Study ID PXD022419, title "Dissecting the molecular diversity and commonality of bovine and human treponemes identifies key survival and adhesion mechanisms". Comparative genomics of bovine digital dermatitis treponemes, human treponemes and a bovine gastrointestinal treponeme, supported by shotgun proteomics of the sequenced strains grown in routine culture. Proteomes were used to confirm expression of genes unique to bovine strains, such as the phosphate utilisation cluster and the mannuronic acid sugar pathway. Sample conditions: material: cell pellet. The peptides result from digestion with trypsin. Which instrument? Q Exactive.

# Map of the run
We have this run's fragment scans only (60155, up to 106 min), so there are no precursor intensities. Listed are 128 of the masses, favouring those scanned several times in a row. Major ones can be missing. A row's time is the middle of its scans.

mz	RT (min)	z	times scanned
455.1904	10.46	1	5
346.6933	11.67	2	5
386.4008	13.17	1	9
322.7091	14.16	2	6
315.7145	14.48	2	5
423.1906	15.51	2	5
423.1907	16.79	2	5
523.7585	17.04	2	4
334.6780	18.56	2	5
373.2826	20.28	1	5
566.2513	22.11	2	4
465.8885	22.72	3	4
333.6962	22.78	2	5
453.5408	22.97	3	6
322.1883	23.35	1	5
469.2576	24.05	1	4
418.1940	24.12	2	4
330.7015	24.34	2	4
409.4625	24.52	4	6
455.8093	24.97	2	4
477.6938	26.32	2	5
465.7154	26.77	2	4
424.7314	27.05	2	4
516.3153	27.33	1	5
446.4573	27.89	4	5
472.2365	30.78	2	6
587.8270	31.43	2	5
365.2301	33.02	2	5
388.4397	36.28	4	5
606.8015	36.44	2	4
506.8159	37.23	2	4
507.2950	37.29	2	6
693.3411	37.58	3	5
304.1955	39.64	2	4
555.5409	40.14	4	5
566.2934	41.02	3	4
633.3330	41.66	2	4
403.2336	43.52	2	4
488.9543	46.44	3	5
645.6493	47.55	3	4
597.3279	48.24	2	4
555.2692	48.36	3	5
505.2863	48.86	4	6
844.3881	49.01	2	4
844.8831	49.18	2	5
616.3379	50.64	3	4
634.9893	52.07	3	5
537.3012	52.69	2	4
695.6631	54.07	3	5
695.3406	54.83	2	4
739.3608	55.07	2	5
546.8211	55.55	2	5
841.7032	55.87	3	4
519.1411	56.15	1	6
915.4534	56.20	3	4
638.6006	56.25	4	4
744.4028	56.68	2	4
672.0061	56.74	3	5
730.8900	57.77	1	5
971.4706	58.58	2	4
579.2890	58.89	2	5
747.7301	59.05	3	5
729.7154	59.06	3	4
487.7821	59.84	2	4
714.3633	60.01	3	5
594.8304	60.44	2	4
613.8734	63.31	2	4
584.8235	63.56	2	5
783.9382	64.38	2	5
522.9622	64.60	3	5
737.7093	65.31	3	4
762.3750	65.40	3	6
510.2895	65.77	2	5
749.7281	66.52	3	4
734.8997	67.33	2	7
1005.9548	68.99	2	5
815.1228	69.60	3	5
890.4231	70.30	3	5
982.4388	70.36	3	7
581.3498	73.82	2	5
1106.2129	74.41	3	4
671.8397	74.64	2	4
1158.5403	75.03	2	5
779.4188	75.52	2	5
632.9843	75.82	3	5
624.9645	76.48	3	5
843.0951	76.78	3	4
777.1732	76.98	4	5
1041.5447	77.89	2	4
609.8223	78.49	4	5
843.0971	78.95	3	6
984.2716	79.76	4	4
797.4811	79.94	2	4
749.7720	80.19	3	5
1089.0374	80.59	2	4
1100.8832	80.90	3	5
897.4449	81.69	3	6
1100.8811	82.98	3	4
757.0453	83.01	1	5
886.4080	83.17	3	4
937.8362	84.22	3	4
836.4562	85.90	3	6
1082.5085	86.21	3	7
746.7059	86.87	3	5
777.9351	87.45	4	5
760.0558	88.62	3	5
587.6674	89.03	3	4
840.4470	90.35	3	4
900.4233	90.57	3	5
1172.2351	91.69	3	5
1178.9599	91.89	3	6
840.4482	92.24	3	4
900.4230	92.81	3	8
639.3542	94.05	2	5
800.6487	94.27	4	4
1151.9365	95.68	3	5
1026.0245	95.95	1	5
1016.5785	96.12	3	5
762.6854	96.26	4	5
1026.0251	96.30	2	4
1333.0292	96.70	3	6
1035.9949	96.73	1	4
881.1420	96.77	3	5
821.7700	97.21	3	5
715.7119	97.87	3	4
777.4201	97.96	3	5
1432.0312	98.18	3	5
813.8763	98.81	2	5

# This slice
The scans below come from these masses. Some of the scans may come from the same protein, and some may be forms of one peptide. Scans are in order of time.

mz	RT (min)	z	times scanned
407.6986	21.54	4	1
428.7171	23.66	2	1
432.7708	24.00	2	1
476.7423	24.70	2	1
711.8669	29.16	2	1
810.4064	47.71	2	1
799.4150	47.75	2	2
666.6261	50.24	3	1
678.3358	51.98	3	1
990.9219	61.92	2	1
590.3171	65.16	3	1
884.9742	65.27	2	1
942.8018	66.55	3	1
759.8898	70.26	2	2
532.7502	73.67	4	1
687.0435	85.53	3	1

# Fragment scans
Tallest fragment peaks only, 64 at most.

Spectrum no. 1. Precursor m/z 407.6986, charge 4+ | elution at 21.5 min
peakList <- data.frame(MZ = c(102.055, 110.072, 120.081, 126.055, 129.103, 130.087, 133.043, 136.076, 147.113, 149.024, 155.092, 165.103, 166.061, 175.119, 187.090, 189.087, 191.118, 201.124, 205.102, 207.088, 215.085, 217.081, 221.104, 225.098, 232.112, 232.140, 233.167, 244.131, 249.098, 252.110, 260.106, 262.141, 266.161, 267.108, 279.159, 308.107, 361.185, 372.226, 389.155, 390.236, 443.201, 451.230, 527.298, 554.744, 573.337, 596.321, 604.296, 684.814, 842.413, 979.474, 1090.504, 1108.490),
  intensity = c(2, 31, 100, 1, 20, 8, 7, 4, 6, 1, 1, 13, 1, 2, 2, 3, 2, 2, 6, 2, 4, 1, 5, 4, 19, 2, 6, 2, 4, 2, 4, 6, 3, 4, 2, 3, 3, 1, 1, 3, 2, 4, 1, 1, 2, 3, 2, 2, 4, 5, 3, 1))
Likeliest peptide: LFC[+57.0215]VEHNNSHKDK
How sure: 99%
Source protein: NAD-dependent epimerase/dehydratase domain-containing protein (TPHV1_10084, A0A0B7GUQ1, Treponema phagedenis)
What each peak is:
mz,ion
147.113,y1
262.141,y2
390.236,y3
527.298,y4
842.413,y7
979.474,y8
604.296,y10^2+
129.103,y1-H2O
130.087,y1-NH3
244.131,y2-H2O
372.226,y3-H2O
596.321,y5-H2O
1090.504,y9-H2O
233.167,a2
207.088,int. SH-H2O
225.098,int. SH
232.112,int. C[+57.0215]V-CO
249.098,int. EH-H2O
252.110,int. HN
260.106,int. C[+57.0215]V
266.161,int. HK
267.108,int. EH
308.107,int. FC[+57.0215]
102.055,immonium E
110.072,immonium H
120.081,immonium F
133.043,immonium C(cam)

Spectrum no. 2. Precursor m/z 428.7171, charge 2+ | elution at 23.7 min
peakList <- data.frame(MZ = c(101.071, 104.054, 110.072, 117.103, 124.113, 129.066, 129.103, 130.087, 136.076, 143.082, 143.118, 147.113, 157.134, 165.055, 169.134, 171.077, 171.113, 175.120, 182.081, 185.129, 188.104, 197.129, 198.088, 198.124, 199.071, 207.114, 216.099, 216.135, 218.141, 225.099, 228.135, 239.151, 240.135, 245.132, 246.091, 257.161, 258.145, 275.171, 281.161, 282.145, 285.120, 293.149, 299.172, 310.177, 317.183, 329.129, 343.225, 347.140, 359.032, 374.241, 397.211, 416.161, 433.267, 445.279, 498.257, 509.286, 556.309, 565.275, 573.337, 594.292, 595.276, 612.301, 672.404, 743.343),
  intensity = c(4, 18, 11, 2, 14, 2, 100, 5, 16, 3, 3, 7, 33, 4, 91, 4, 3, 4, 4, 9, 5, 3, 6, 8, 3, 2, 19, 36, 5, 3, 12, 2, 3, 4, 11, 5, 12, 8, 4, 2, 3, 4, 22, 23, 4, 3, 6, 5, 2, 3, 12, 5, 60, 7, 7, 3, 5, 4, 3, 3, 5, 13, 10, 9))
Likeliest peptide: IMNTSKY
How sure: 99%
Source protein: NAD-dependent epimerase/dehydratase domain-containing protein (TPHV1_10084, A0A0B7GUQ1, Treponema phagedenis)
What each peak is:
mz,ion
182.081,y1
310.177,y2
397.211,y3
498.257,y4
612.301,y5
743.343,y6
245.132,b2
293.149,y2-NH3
594.292,y5-H2O
595.276,y5-NH3
104.054,immonium M
136.076,immonium Y
Another precursor seems to contribute: AIVQAVQK (2+), giving y1 147.113, b2 185.129, y2 275.171, y3 374.241, y4 445.279, y5 573.337, y6 672.404

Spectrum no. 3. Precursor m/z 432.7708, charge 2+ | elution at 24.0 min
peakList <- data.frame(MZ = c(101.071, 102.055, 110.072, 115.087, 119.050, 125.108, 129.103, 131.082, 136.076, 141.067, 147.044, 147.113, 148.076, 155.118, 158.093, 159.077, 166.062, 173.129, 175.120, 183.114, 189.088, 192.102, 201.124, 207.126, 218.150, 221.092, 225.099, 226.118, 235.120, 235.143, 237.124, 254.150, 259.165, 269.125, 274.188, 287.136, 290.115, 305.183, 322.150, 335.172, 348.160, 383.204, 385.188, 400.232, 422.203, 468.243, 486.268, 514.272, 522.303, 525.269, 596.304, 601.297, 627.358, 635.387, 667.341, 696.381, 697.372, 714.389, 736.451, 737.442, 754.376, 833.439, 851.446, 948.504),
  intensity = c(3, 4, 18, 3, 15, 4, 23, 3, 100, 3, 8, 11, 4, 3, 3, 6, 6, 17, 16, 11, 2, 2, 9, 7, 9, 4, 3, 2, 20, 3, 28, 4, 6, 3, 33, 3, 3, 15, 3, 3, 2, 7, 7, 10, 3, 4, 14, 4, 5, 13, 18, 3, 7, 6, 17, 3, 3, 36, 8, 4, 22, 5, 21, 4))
Likeliest peptide: KTIIAYR
How sure: 90%
Source protein: NAD-dependent epimerase/dehydratase domain-containing protein (TPHV1_10084, A0A0B7GUQ1, Treponema phagedenis)
What each peak is:
mz,ion
175.120,y1
522.303,y4
635.387,y5
158.093,y1-NH3
136.076,immonium Y
Another precursor seems to contribute: YGEPHSLNPQR (3+), giving b2 221.092, y3 400.232, y4 514.272, y5 627.358, y6 714.389, y7 851.446, y8 948.504

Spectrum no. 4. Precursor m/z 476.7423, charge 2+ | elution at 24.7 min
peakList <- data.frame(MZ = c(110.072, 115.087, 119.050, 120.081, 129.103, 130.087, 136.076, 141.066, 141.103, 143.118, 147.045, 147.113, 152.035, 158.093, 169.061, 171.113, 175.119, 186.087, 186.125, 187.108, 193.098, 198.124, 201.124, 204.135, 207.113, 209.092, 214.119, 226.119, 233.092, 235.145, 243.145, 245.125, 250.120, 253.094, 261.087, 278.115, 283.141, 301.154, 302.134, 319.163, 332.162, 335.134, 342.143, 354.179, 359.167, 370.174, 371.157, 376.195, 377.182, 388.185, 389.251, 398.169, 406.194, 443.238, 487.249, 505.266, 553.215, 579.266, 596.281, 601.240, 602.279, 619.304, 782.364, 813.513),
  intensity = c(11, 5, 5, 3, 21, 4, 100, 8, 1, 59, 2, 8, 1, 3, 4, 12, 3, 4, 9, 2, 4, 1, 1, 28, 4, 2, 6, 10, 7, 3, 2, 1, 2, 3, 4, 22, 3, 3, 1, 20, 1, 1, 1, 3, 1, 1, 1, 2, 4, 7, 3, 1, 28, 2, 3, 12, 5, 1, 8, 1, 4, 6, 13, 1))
Likeliest peptide: AVYNVSN[+0.9840]GK
How sure: 99%
Source protein: NAD-dependent epimerase/dehydratase domain-containing protein (TPHV1_10084, A0A0B7GUQ1, Treponema phagedenis)
What each peak is:
mz,ion
147.113,y1
204.135,y2
319.163,y3
406.194,y4
505.266,y5
619.304,y6
782.364,y7
171.113,b2
129.103,y1-H2O
130.087,y1-NH3
186.125,y2-H2O
187.108,y2-NH3
302.134,y3-NH3
388.185,y4-H2O
487.249,y5-H2O
602.279,y6-NH3
301.154,y6-H2O^2+
143.118,a2
214.119,int. NV
250.120,int. YN-CO
278.115,int. YN
377.182,int. VYN
136.076,immonium Y

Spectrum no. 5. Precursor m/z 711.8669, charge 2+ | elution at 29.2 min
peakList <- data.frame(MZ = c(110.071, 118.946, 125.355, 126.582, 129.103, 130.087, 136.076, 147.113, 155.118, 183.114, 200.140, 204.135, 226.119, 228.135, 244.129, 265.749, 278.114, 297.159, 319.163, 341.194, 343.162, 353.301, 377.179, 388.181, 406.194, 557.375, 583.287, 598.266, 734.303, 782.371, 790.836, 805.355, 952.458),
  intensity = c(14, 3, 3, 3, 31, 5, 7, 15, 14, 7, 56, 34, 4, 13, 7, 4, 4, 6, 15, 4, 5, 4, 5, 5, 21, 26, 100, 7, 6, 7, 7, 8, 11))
Against scan 4, this peptide measures about 470.25 Da heavier. The peaks in common include scan 4's y1, y2, y3, y4 and y7.
Likeliest peptide: NIDKAVYNVSN[+0.9840]GK
How sure: 99%
Source protein: NAD-dependent epimerase/dehydratase domain-containing protein (TPHV1_10084, A0A0B7GUQ1, Treponema phagedenis)
What each peak is:
mz,ion
147.113,y1
204.135,y2
319.163,y3
406.194,y4
782.371,y7
228.135,b2
343.162,b3
129.103,y1-H2O
130.087,y1-NH3
388.181,y4-H2O
200.140,a2
244.129,int. DK
278.114,int. YN
136.076,immonium Y

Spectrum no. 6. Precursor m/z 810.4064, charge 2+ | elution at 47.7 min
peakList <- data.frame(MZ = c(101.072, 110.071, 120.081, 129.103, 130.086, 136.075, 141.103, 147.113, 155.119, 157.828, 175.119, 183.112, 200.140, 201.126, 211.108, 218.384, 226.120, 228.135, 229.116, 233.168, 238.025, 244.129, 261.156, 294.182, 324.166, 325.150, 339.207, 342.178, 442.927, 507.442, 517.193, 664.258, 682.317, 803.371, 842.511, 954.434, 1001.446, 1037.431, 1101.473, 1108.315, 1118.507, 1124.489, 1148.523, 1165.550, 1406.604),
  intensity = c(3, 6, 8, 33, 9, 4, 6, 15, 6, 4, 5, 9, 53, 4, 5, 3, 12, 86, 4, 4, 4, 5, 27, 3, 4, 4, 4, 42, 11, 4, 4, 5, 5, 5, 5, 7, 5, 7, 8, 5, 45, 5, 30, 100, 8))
Likeliest peptide: NLNIPNDSIDIQNK + a sodium ion in place of a proton (+21.982 Da) (site open)
How sure: 90%
Source protein: NAD-dependent epimerase/dehydratase domain-containing protein (TPHV1_10084, A0A0B7GUQ1, Treponema phagedenis)
What each peak is:
mz,ion
147.113,y1
261.156,y2
1165.550,y10
228.135,b2
342.178,b3
803.371,b7
1118.507,b10
129.103,y1-H2O
130.086,y1-NH3
244.129,y2-NH3
1148.523,y10-NH3
211.108,b2-NH3
324.166,b3-H2O
325.150,b3-NH3
200.140,a2
183.112,int. SI-H2O
201.126,int. SI
664.258,int. PND[+21.9819]SID
101.072,immonium Q

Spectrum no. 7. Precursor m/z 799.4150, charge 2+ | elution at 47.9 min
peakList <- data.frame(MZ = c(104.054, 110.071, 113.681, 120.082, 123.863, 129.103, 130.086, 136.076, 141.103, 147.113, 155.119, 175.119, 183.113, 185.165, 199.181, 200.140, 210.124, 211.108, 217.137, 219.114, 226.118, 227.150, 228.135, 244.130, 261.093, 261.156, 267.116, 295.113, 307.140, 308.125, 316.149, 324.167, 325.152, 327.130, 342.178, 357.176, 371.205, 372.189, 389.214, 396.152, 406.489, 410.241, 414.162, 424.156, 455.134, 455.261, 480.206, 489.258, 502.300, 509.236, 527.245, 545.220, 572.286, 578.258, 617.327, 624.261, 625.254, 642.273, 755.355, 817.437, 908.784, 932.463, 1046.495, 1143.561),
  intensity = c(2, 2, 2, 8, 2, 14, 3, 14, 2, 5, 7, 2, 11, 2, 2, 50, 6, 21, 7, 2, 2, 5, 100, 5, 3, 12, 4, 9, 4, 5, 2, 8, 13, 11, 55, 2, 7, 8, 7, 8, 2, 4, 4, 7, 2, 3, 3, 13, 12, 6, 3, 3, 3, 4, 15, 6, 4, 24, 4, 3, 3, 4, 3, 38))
Compared with scan 6, this peptide measures about 21.98 Da lighter. Recurring here: that scan's b2, b3, y1 and y2. Moved by the same mass: that scan's y10 to 1143.561.
Likeliest peptide: NLNIPNDSIDIQNK
How sure: 99%
Source protein: NAD-dependent epimerase/dehydratase domain-containing protein (TPHV1_10084, A0A0B7GUQ1, Treponema phagedenis)
What each peak is:
mz,ion
147.113,y1
261.156,y2
389.214,y3
502.300,y4
617.327,y5
817.437,y7
932.463,y8
1046.495,y9
1143.561,y10
572.286,y10^2+
228.135,b2
342.178,b3
455.261,b4
129.103,y1-H2O
130.086,y1-NH3
244.130,y2-NH3
371.205,y3-H2O
372.189,y3-NH3
210.124,b2-H2O
211.108,b2-NH3
324.167,b3-H2O
325.152,b3-NH3
200.140,a2
316.149,int. DSI
327.130,int. PND
357.176,int. DIQ
414.162,int. PNDS
527.245,int. PNDSI
642.273,int. PNDSID

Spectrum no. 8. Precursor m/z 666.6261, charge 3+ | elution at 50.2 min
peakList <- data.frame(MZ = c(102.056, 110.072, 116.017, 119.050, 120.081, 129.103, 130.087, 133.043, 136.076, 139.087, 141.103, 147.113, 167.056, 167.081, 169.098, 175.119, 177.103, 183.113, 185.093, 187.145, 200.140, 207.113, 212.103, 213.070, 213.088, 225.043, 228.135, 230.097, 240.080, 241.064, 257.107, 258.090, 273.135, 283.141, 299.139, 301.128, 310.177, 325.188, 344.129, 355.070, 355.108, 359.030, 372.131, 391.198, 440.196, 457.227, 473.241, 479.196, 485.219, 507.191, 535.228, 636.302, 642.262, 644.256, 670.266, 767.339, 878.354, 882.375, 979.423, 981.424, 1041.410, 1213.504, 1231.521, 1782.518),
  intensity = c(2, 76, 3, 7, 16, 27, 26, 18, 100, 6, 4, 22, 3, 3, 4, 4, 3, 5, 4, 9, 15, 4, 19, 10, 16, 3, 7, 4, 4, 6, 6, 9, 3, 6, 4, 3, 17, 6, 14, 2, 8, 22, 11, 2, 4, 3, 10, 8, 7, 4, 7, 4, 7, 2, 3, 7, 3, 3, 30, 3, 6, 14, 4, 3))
Likeliest peptide: C[+57.0215]PNIYAYHPDMYYYK
How sure: 99%
Source protein: NAD-dependent epimerase/dehydratase domain-containing protein (TPHV1_10084, A0A0B7GUQ1, Treponema phagedenis)
What each peak is:
mz,ion
147.113,y1
310.177,y2
473.241,y3
636.302,y4
767.339,y5
979.423,y7
258.090,b2
372.131,b3
485.219,b4
882.375,b7
1231.521,b10
129.103,y1-H2O
130.087,y1-NH3
240.080,b2-H2O
355.108,b3-NH3
1213.504,b10-H2O
133.043,a1
230.097,a2
457.227,a4
185.093,int. PD-CO
200.140,int. NI-CO
212.103,int. PN
213.088,int. PD
228.135,int. NI
273.135,int. YH-CO
301.128,int. YH
325.188,int. PNI
344.129,int. PDM
391.198,int. NIY
507.191,int. PDMY
535.228,int. YAYH
110.072,immonium H
136.076,immonium Y

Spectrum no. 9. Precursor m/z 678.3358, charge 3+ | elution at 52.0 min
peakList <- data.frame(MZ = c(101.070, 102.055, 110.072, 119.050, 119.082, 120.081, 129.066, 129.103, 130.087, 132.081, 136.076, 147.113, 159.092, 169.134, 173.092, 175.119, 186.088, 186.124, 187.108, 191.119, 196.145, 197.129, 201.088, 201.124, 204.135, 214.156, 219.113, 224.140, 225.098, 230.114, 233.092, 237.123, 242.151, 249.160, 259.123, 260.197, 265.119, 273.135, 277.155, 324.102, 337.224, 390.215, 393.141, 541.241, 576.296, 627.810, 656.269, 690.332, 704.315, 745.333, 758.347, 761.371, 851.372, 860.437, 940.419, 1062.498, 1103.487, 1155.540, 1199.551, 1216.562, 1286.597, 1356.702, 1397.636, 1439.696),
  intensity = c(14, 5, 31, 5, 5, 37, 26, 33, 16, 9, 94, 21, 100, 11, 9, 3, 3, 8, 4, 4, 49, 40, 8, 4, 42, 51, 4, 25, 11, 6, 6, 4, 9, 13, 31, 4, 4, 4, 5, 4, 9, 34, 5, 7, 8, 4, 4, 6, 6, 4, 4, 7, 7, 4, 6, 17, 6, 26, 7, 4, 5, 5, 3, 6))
Likeliest peptide: QIIYTQSHSDVANWWGK
How sure: 99%
Source protein: NAD-dependent epimerase/dehydratase domain-containing protein (TPHV1_10084, A0A0B7GUQ1, Treponema phagedenis)
What each peak is:
mz,ion
147.113,y1
204.135,y2
390.215,y3
576.296,y4
690.332,y5
761.371,y6
860.437,y7
1062.498,y9
1199.551,y10
1286.597,y11
758.347,y13^2+
242.151,b2
129.103,y1-H2O
130.087,y1-NH3
186.124,y2-H2O
187.108,y2-NH3
1397.636,y12-NH3
224.140,b2-H2O
337.224,b3-H2O
1155.540,b10-H2O
627.810,b11-H2O^2+
1439.696,b13-H2O
101.070,a1
214.156,a2
186.088,int. AN
225.098,int. SH
230.114,int. TQ
237.123,int. YT-CO
249.160,int. IY-CO
265.119,int. YT
277.155,int. IY
110.072,immonium H
136.076,immonium Y
159.092,immonium W

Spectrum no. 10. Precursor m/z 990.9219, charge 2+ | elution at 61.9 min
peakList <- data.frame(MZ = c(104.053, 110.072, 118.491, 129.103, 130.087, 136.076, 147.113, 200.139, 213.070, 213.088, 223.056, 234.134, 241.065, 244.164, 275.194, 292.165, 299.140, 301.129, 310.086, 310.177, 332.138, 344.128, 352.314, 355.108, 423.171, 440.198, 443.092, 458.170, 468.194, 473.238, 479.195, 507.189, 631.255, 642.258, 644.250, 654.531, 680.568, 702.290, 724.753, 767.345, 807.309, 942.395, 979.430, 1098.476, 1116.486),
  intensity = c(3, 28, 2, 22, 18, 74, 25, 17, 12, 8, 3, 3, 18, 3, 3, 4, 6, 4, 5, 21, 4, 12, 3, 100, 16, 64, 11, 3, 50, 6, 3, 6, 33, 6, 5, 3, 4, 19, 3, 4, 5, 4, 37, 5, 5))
Compared with scan 8, this peptide measures about 17.03 Da lighter. Recurring here: scan 8's y1, y2, y3, y5 and y7. Moved by the same mass: scan 8's b2 to 241.065, b3 to 355.108, b4 to 468.194.
Likeliest peptide: C[+39.9949]PNIYAYHPDMYYYK
How sure: 75%
Source protein: NAD-dependent epimerase/dehydratase domain-containing protein (TPHV1_10084, A0A0B7GUQ1, Treponema phagedenis), if the peptide is right
What each peak is:
mz,ion
147.113,y1
310.177,y2
473.238,y3
767.345,y5
979.430,y7
1116.486,y8
241.065,b2
355.108,b3
468.194,b4
631.255,b5
702.290,b6
129.103,y1-H2O
130.087,y1-NH3
292.165,y2-H2O
1098.476,y8-H2O
223.056,b2-H2O
213.070,a2
440.198,a4
213.088,int. PD
301.129,int. YH
344.128,int. PDM
507.189,int. PDMY
104.053,immonium M
110.072,immonium H
136.076,immonium Y

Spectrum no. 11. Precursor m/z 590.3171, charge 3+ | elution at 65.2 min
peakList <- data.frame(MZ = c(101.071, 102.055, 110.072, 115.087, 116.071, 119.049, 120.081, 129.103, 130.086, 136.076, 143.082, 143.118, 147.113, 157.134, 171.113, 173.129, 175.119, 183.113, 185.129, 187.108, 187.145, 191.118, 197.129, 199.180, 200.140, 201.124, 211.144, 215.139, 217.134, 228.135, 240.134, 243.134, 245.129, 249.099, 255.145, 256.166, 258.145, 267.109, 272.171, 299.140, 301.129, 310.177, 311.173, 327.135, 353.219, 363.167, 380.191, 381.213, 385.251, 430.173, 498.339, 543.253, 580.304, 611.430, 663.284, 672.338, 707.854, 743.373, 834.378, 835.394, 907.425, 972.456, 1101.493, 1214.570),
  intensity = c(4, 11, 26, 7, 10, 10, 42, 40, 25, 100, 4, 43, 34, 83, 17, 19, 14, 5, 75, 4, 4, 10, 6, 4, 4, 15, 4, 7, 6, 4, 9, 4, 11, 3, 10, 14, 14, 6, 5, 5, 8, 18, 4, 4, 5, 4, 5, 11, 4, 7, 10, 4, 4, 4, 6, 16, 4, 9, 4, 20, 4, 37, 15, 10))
Likeliest peptide: LAAVSLLEHYYQAYK
How sure: 99%
Source protein: NAD-dependent epimerase/dehydratase domain-containing protein (TPHV1_10084, A0A0B7GUQ1, Treponema phagedenis)
What each peak is:
mz,ion
147.113,y1
310.177,y2
381.213,y3
672.338,y5
835.394,y6
972.456,y7
1101.493,y8
1214.570,y9
707.854,y11^2+
185.129,b2
256.166,b3
129.103,y1-H2O
130.086,y1-NH3
157.134,a2
115.087,int. AA-CO
143.082,int. AA
143.118,int. AV-CO
171.113,int. AV
173.129,int. SL-CO
183.113,int. SL-H2O
187.108,int. VS
201.124,int. SL
215.139,int. LE-CO
240.134,int. AVS-H2O
243.134,int. LE
249.099,int. EH-H2O
258.145,int. AVS
267.109,int. EH
299.140,int. YY-CO
301.129,int. HY
327.135,int. YY
363.167,int. YQA
380.191,int. LEH
430.173,int. EHY
543.253,int. LEHY
101.071,immonium Q
102.055,immonium E
110.072,immonium H
136.076,immonium Y

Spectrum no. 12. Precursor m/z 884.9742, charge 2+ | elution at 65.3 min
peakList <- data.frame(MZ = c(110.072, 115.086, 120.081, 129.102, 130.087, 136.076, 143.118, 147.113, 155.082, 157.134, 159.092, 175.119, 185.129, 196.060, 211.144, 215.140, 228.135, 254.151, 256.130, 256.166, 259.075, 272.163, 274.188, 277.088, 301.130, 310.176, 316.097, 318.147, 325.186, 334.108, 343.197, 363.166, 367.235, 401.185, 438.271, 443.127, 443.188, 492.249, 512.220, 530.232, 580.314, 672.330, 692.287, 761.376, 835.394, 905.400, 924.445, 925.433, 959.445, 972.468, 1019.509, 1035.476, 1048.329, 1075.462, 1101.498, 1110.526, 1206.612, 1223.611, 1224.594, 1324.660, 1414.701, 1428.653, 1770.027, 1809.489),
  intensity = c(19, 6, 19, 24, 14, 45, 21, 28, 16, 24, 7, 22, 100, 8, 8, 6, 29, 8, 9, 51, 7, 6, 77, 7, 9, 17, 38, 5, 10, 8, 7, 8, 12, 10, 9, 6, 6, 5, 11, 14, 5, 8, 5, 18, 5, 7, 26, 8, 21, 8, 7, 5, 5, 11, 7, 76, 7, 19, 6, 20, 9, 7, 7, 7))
Same neutral mass as scan 11, in a different charge state and at about the same time. The peaks in common include that scan's b2, b3, y1, y2, y5, y6, y7 and y8.
Likeliest peptide: LAAVSLLEHYYQAYK
How sure: 99%
Source protein: NAD-dependent epimerase/dehydratase domain-containing protein (TPHV1_10084, A0A0B7GUQ1, Treponema phagedenis)
What each peak is:
mz,ion
147.113,y1
310.176,y2
672.330,y5
835.394,y6
972.468,y7
1101.498,y8
1414.701,y11
185.129,b2
256.166,b3
129.102,y1-H2O
130.087,y1-NH3
492.249,y4-NH3
157.134,a2
363.166,int. YQA
110.072,immonium H
136.076,immonium Y
Another precursor seems to contribute: EM[+15.9949]GLTIWYTAAEDVR (2+), giving y1 175.119, y2 274.188, b2 277.088, b3 334.108, y7 761.376, y8 924.445, y9 1110.526, y10 1223.611, y11 1324.660

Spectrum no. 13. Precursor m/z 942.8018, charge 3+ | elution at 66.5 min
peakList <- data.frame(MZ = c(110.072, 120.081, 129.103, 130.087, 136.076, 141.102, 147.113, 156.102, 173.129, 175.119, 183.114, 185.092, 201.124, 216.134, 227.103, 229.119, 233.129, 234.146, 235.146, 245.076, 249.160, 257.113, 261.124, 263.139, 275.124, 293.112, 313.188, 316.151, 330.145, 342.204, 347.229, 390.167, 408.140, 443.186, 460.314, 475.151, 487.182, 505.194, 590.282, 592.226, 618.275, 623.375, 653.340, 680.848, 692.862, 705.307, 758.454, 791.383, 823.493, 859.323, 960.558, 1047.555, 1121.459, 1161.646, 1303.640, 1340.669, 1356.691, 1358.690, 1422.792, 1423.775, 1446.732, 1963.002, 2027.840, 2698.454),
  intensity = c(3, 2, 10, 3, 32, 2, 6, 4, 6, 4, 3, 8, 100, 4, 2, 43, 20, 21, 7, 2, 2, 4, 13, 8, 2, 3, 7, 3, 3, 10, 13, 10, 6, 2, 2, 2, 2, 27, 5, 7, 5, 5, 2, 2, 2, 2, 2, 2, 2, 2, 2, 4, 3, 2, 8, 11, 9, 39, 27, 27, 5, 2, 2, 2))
Likeliest peptide: DIISPYEDISLNYNNDHTVYIISK
How sure: 90%
Source protein: NAD-dependent epimerase/dehydratase domain-containing protein (TPHV1_10084, A0A0B7GUQ1, Treponema phagedenis)
What each peak is:
mz,ion
147.113,y1
234.146,y2
347.229,y3
460.314,y4
623.375,y5
823.493,y7
960.558,y8
229.119,b2
342.204,b3
129.103,y1-H2O
130.087,y1-NH3
216.134,y2-H2O
201.124,a2
185.092,int. SP
233.129,int. PY-CO
235.146,int. VY-CO
245.076,int. ED
261.124,int. PY
263.139,int. VY
293.112,int. YE
316.151,int. DIS
390.167,int. PYE
408.140,int. YED
505.194,int. PYED
618.275,int. PYEDI
705.307,int. PYEDIS
110.072,immonium H
136.076,immonium Y

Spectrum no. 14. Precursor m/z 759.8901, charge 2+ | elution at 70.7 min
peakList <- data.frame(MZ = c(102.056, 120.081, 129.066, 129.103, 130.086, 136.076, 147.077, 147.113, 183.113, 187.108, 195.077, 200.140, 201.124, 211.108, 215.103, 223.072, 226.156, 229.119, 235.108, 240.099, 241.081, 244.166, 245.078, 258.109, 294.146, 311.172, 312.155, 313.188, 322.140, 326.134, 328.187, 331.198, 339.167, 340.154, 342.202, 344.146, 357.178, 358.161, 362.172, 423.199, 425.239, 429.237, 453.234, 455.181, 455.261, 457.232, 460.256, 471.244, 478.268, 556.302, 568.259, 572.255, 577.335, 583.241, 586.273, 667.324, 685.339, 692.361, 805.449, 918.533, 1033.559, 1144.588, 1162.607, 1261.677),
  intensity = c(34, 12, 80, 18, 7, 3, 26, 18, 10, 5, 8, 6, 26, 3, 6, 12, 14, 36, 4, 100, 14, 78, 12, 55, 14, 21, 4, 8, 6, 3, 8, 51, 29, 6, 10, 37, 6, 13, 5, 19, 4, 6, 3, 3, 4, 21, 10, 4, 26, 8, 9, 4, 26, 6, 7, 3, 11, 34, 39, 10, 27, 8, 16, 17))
Likeliest peptide: EQVEDIIDVFSPK
How sure: 99%
Source protein: NAD-dependent epimerase/dehydratase domain-containing protein (TPHV1_10084, A0A0B7GUQ1, Treponema phagedenis)
What each peak is:
mz,ion
147.113,y1
244.166,y2
331.198,y3
478.268,y4
577.335,y5
692.361,y6
805.449,y7
918.533,y8
1033.559,y9
1162.607,y10
1261.677,y11
258.109,b2
357.178,b3
129.103,y1-H2O
130.086,y1-NH3
226.156,y2-H2O
313.188,y3-H2O
460.256,y4-H2O
1144.588,y10-H2O
240.099,b2-H2O
241.081,b2-NH3
339.167,b3-H2O
340.154,b3-NH3
583.241,b5-H2O
102.056,a1
187.108,int. DV-CO
201.124,int. VE-CO
211.108,int. VE-H2O
215.103,int. DV
229.119,int. VE
235.108,int. FS
245.078,int. ED
326.134,int. VED-H2O
328.187,int. IDV
342.202,int. DII
344.146,int. VED
358.161,int. EDI
362.172,int. DVF
457.232,int. VEDI
471.244,int. EDII
120.081,immonium F

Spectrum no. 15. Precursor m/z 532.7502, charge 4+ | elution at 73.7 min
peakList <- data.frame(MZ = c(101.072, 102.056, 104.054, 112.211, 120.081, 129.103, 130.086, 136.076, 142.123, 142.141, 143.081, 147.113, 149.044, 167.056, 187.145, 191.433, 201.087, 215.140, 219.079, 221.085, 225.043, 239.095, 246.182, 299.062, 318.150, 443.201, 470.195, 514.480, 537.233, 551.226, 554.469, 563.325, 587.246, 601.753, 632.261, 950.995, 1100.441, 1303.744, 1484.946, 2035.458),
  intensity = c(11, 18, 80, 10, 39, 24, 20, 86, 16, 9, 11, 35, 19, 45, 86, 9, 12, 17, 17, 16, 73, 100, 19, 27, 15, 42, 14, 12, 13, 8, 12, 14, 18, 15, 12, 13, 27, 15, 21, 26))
Likeliest peptide: no peptide assigned

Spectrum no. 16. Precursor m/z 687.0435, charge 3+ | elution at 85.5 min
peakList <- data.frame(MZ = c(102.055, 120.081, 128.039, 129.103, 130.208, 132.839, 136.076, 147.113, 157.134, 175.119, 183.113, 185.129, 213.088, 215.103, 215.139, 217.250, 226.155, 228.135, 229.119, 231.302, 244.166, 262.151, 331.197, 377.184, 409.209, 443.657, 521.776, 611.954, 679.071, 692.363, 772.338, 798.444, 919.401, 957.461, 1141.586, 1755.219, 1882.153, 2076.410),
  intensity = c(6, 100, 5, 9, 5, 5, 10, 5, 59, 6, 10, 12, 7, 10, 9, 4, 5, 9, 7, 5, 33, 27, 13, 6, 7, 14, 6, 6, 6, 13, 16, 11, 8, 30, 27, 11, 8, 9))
Compared with scan 14, this peptide measures about 540.34 Da heavier. Shared peaks include scan 14's y1, y2, y3 and y6. Shifted by that mass: that scan's b2 to 798.444 (b7 here).
Likeliest peptide: AISLREQVEDIIDVFSPK
How sure: 90%
Source protein: NAD-dependent epimerase/dehydratase domain-containing protein (TPHV1_10084, A0A0B7GUQ1, Treponema phagedenis)
What each peak is:
mz,ion
147.113,y1
244.166,y2
331.197,y3
692.363,y6
185.129,b2
798.444,b7
1141.586,b10
129.103,y1-H2O
226.155,y2-H2O
157.134,a2
215.103,int. DV
228.135,int. QV
229.119,int. VE
102.055,immonium E
120.081,immonium F

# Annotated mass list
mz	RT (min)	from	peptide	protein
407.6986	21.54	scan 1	LFC[+57.0215]VEHNNSHKDK	NAD-dependent epimerase/dehydratase domain-containing protein (A0A0B7GUQ1)
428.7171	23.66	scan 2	IMNTSKY	NAD-dependent epimerase/dehydratase domain-containing protein (A0A0B7GUQ1)
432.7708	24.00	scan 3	KTIIAYR	NAD-dependent epimerase/dehydratase domain-containing protein (A0A0B7GUQ1)
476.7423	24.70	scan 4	AVYNVSN[+0.9840]GK	NAD-dependent epimerase/dehydratase domain-containing protein (A0A0B7GUQ1)
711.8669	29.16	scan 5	NIDKAVYNVSN[+0.9840]GK	NAD-dependent epimerase/dehydratase domain-containing protein (A0A0B7GUQ1)
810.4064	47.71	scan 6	NLNIPNDSIDIQNK with a sodium ion in place of a proton (+21.982 Da) (unlocalised)	NAD-dependent epimerase/dehydratase domain-containing protein (A0A0B7GUQ1)
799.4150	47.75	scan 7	NLNIPNDSIDIQNK	NAD-dependent epimerase/dehydratase domain-containing protein (A0A0B7GUQ1)
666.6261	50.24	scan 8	C[+57.0215]PNIYAYHPDMYYYK	NAD-dependent epimerase/dehydratase domain-containing protein (A0A0B7GUQ1)
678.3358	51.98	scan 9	QIIYTQSHSDVANWWGK	NAD-dependent epimerase/dehydratase domain-containing protein (A0A0B7GUQ1)
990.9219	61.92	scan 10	C[+39.9949]PNIYAYHPDMYYYK (uncertain)	NAD-dependent epimerase/dehydratase domain-containing protein (A0A0B7GUQ1), if the peptide is right
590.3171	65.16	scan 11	LAAVSLLEHYYQAYK	NAD-dependent epimerase/dehydratase domain-containing protein (A0A0B7GUQ1)
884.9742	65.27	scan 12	LAAVSLLEHYYQAYK	NAD-dependent epimerase/dehydratase domain-containing protein (A0A0B7GUQ1)
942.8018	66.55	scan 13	DIISPYEDISLNYNNDHTVYIISK	NAD-dependent epimerase/dehydratase domain-containing protein (A0A0B7GUQ1)
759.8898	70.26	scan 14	EQVEDIIDVFSPK	NAD-dependent epimerase/dehydratase domain-containing protein (A0A0B7GUQ1)
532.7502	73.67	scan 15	unknown	-
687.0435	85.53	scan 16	AISLREQVEDIIDVFSPK	NAD-dependent epimerase/dehydratase domain-containing protein (A0A0B7GUQ1)

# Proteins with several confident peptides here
- Scans 1, 2, 3, 4, 5, 6, 7, 8, 9, 11, 12, 13, 14 and 16: 12 peptides of NAD-dependent epimerase/dehydratase domain-containing protein (TPHV1_10084, A0A0B7GUQ1, Treponema phagedenis). These scans cover residues 28-40, 43-56, 111-127, 129-167, 175-189, 193-199, 240-270 and 318-324 of its 324 residues. Scan 10 may belong here too.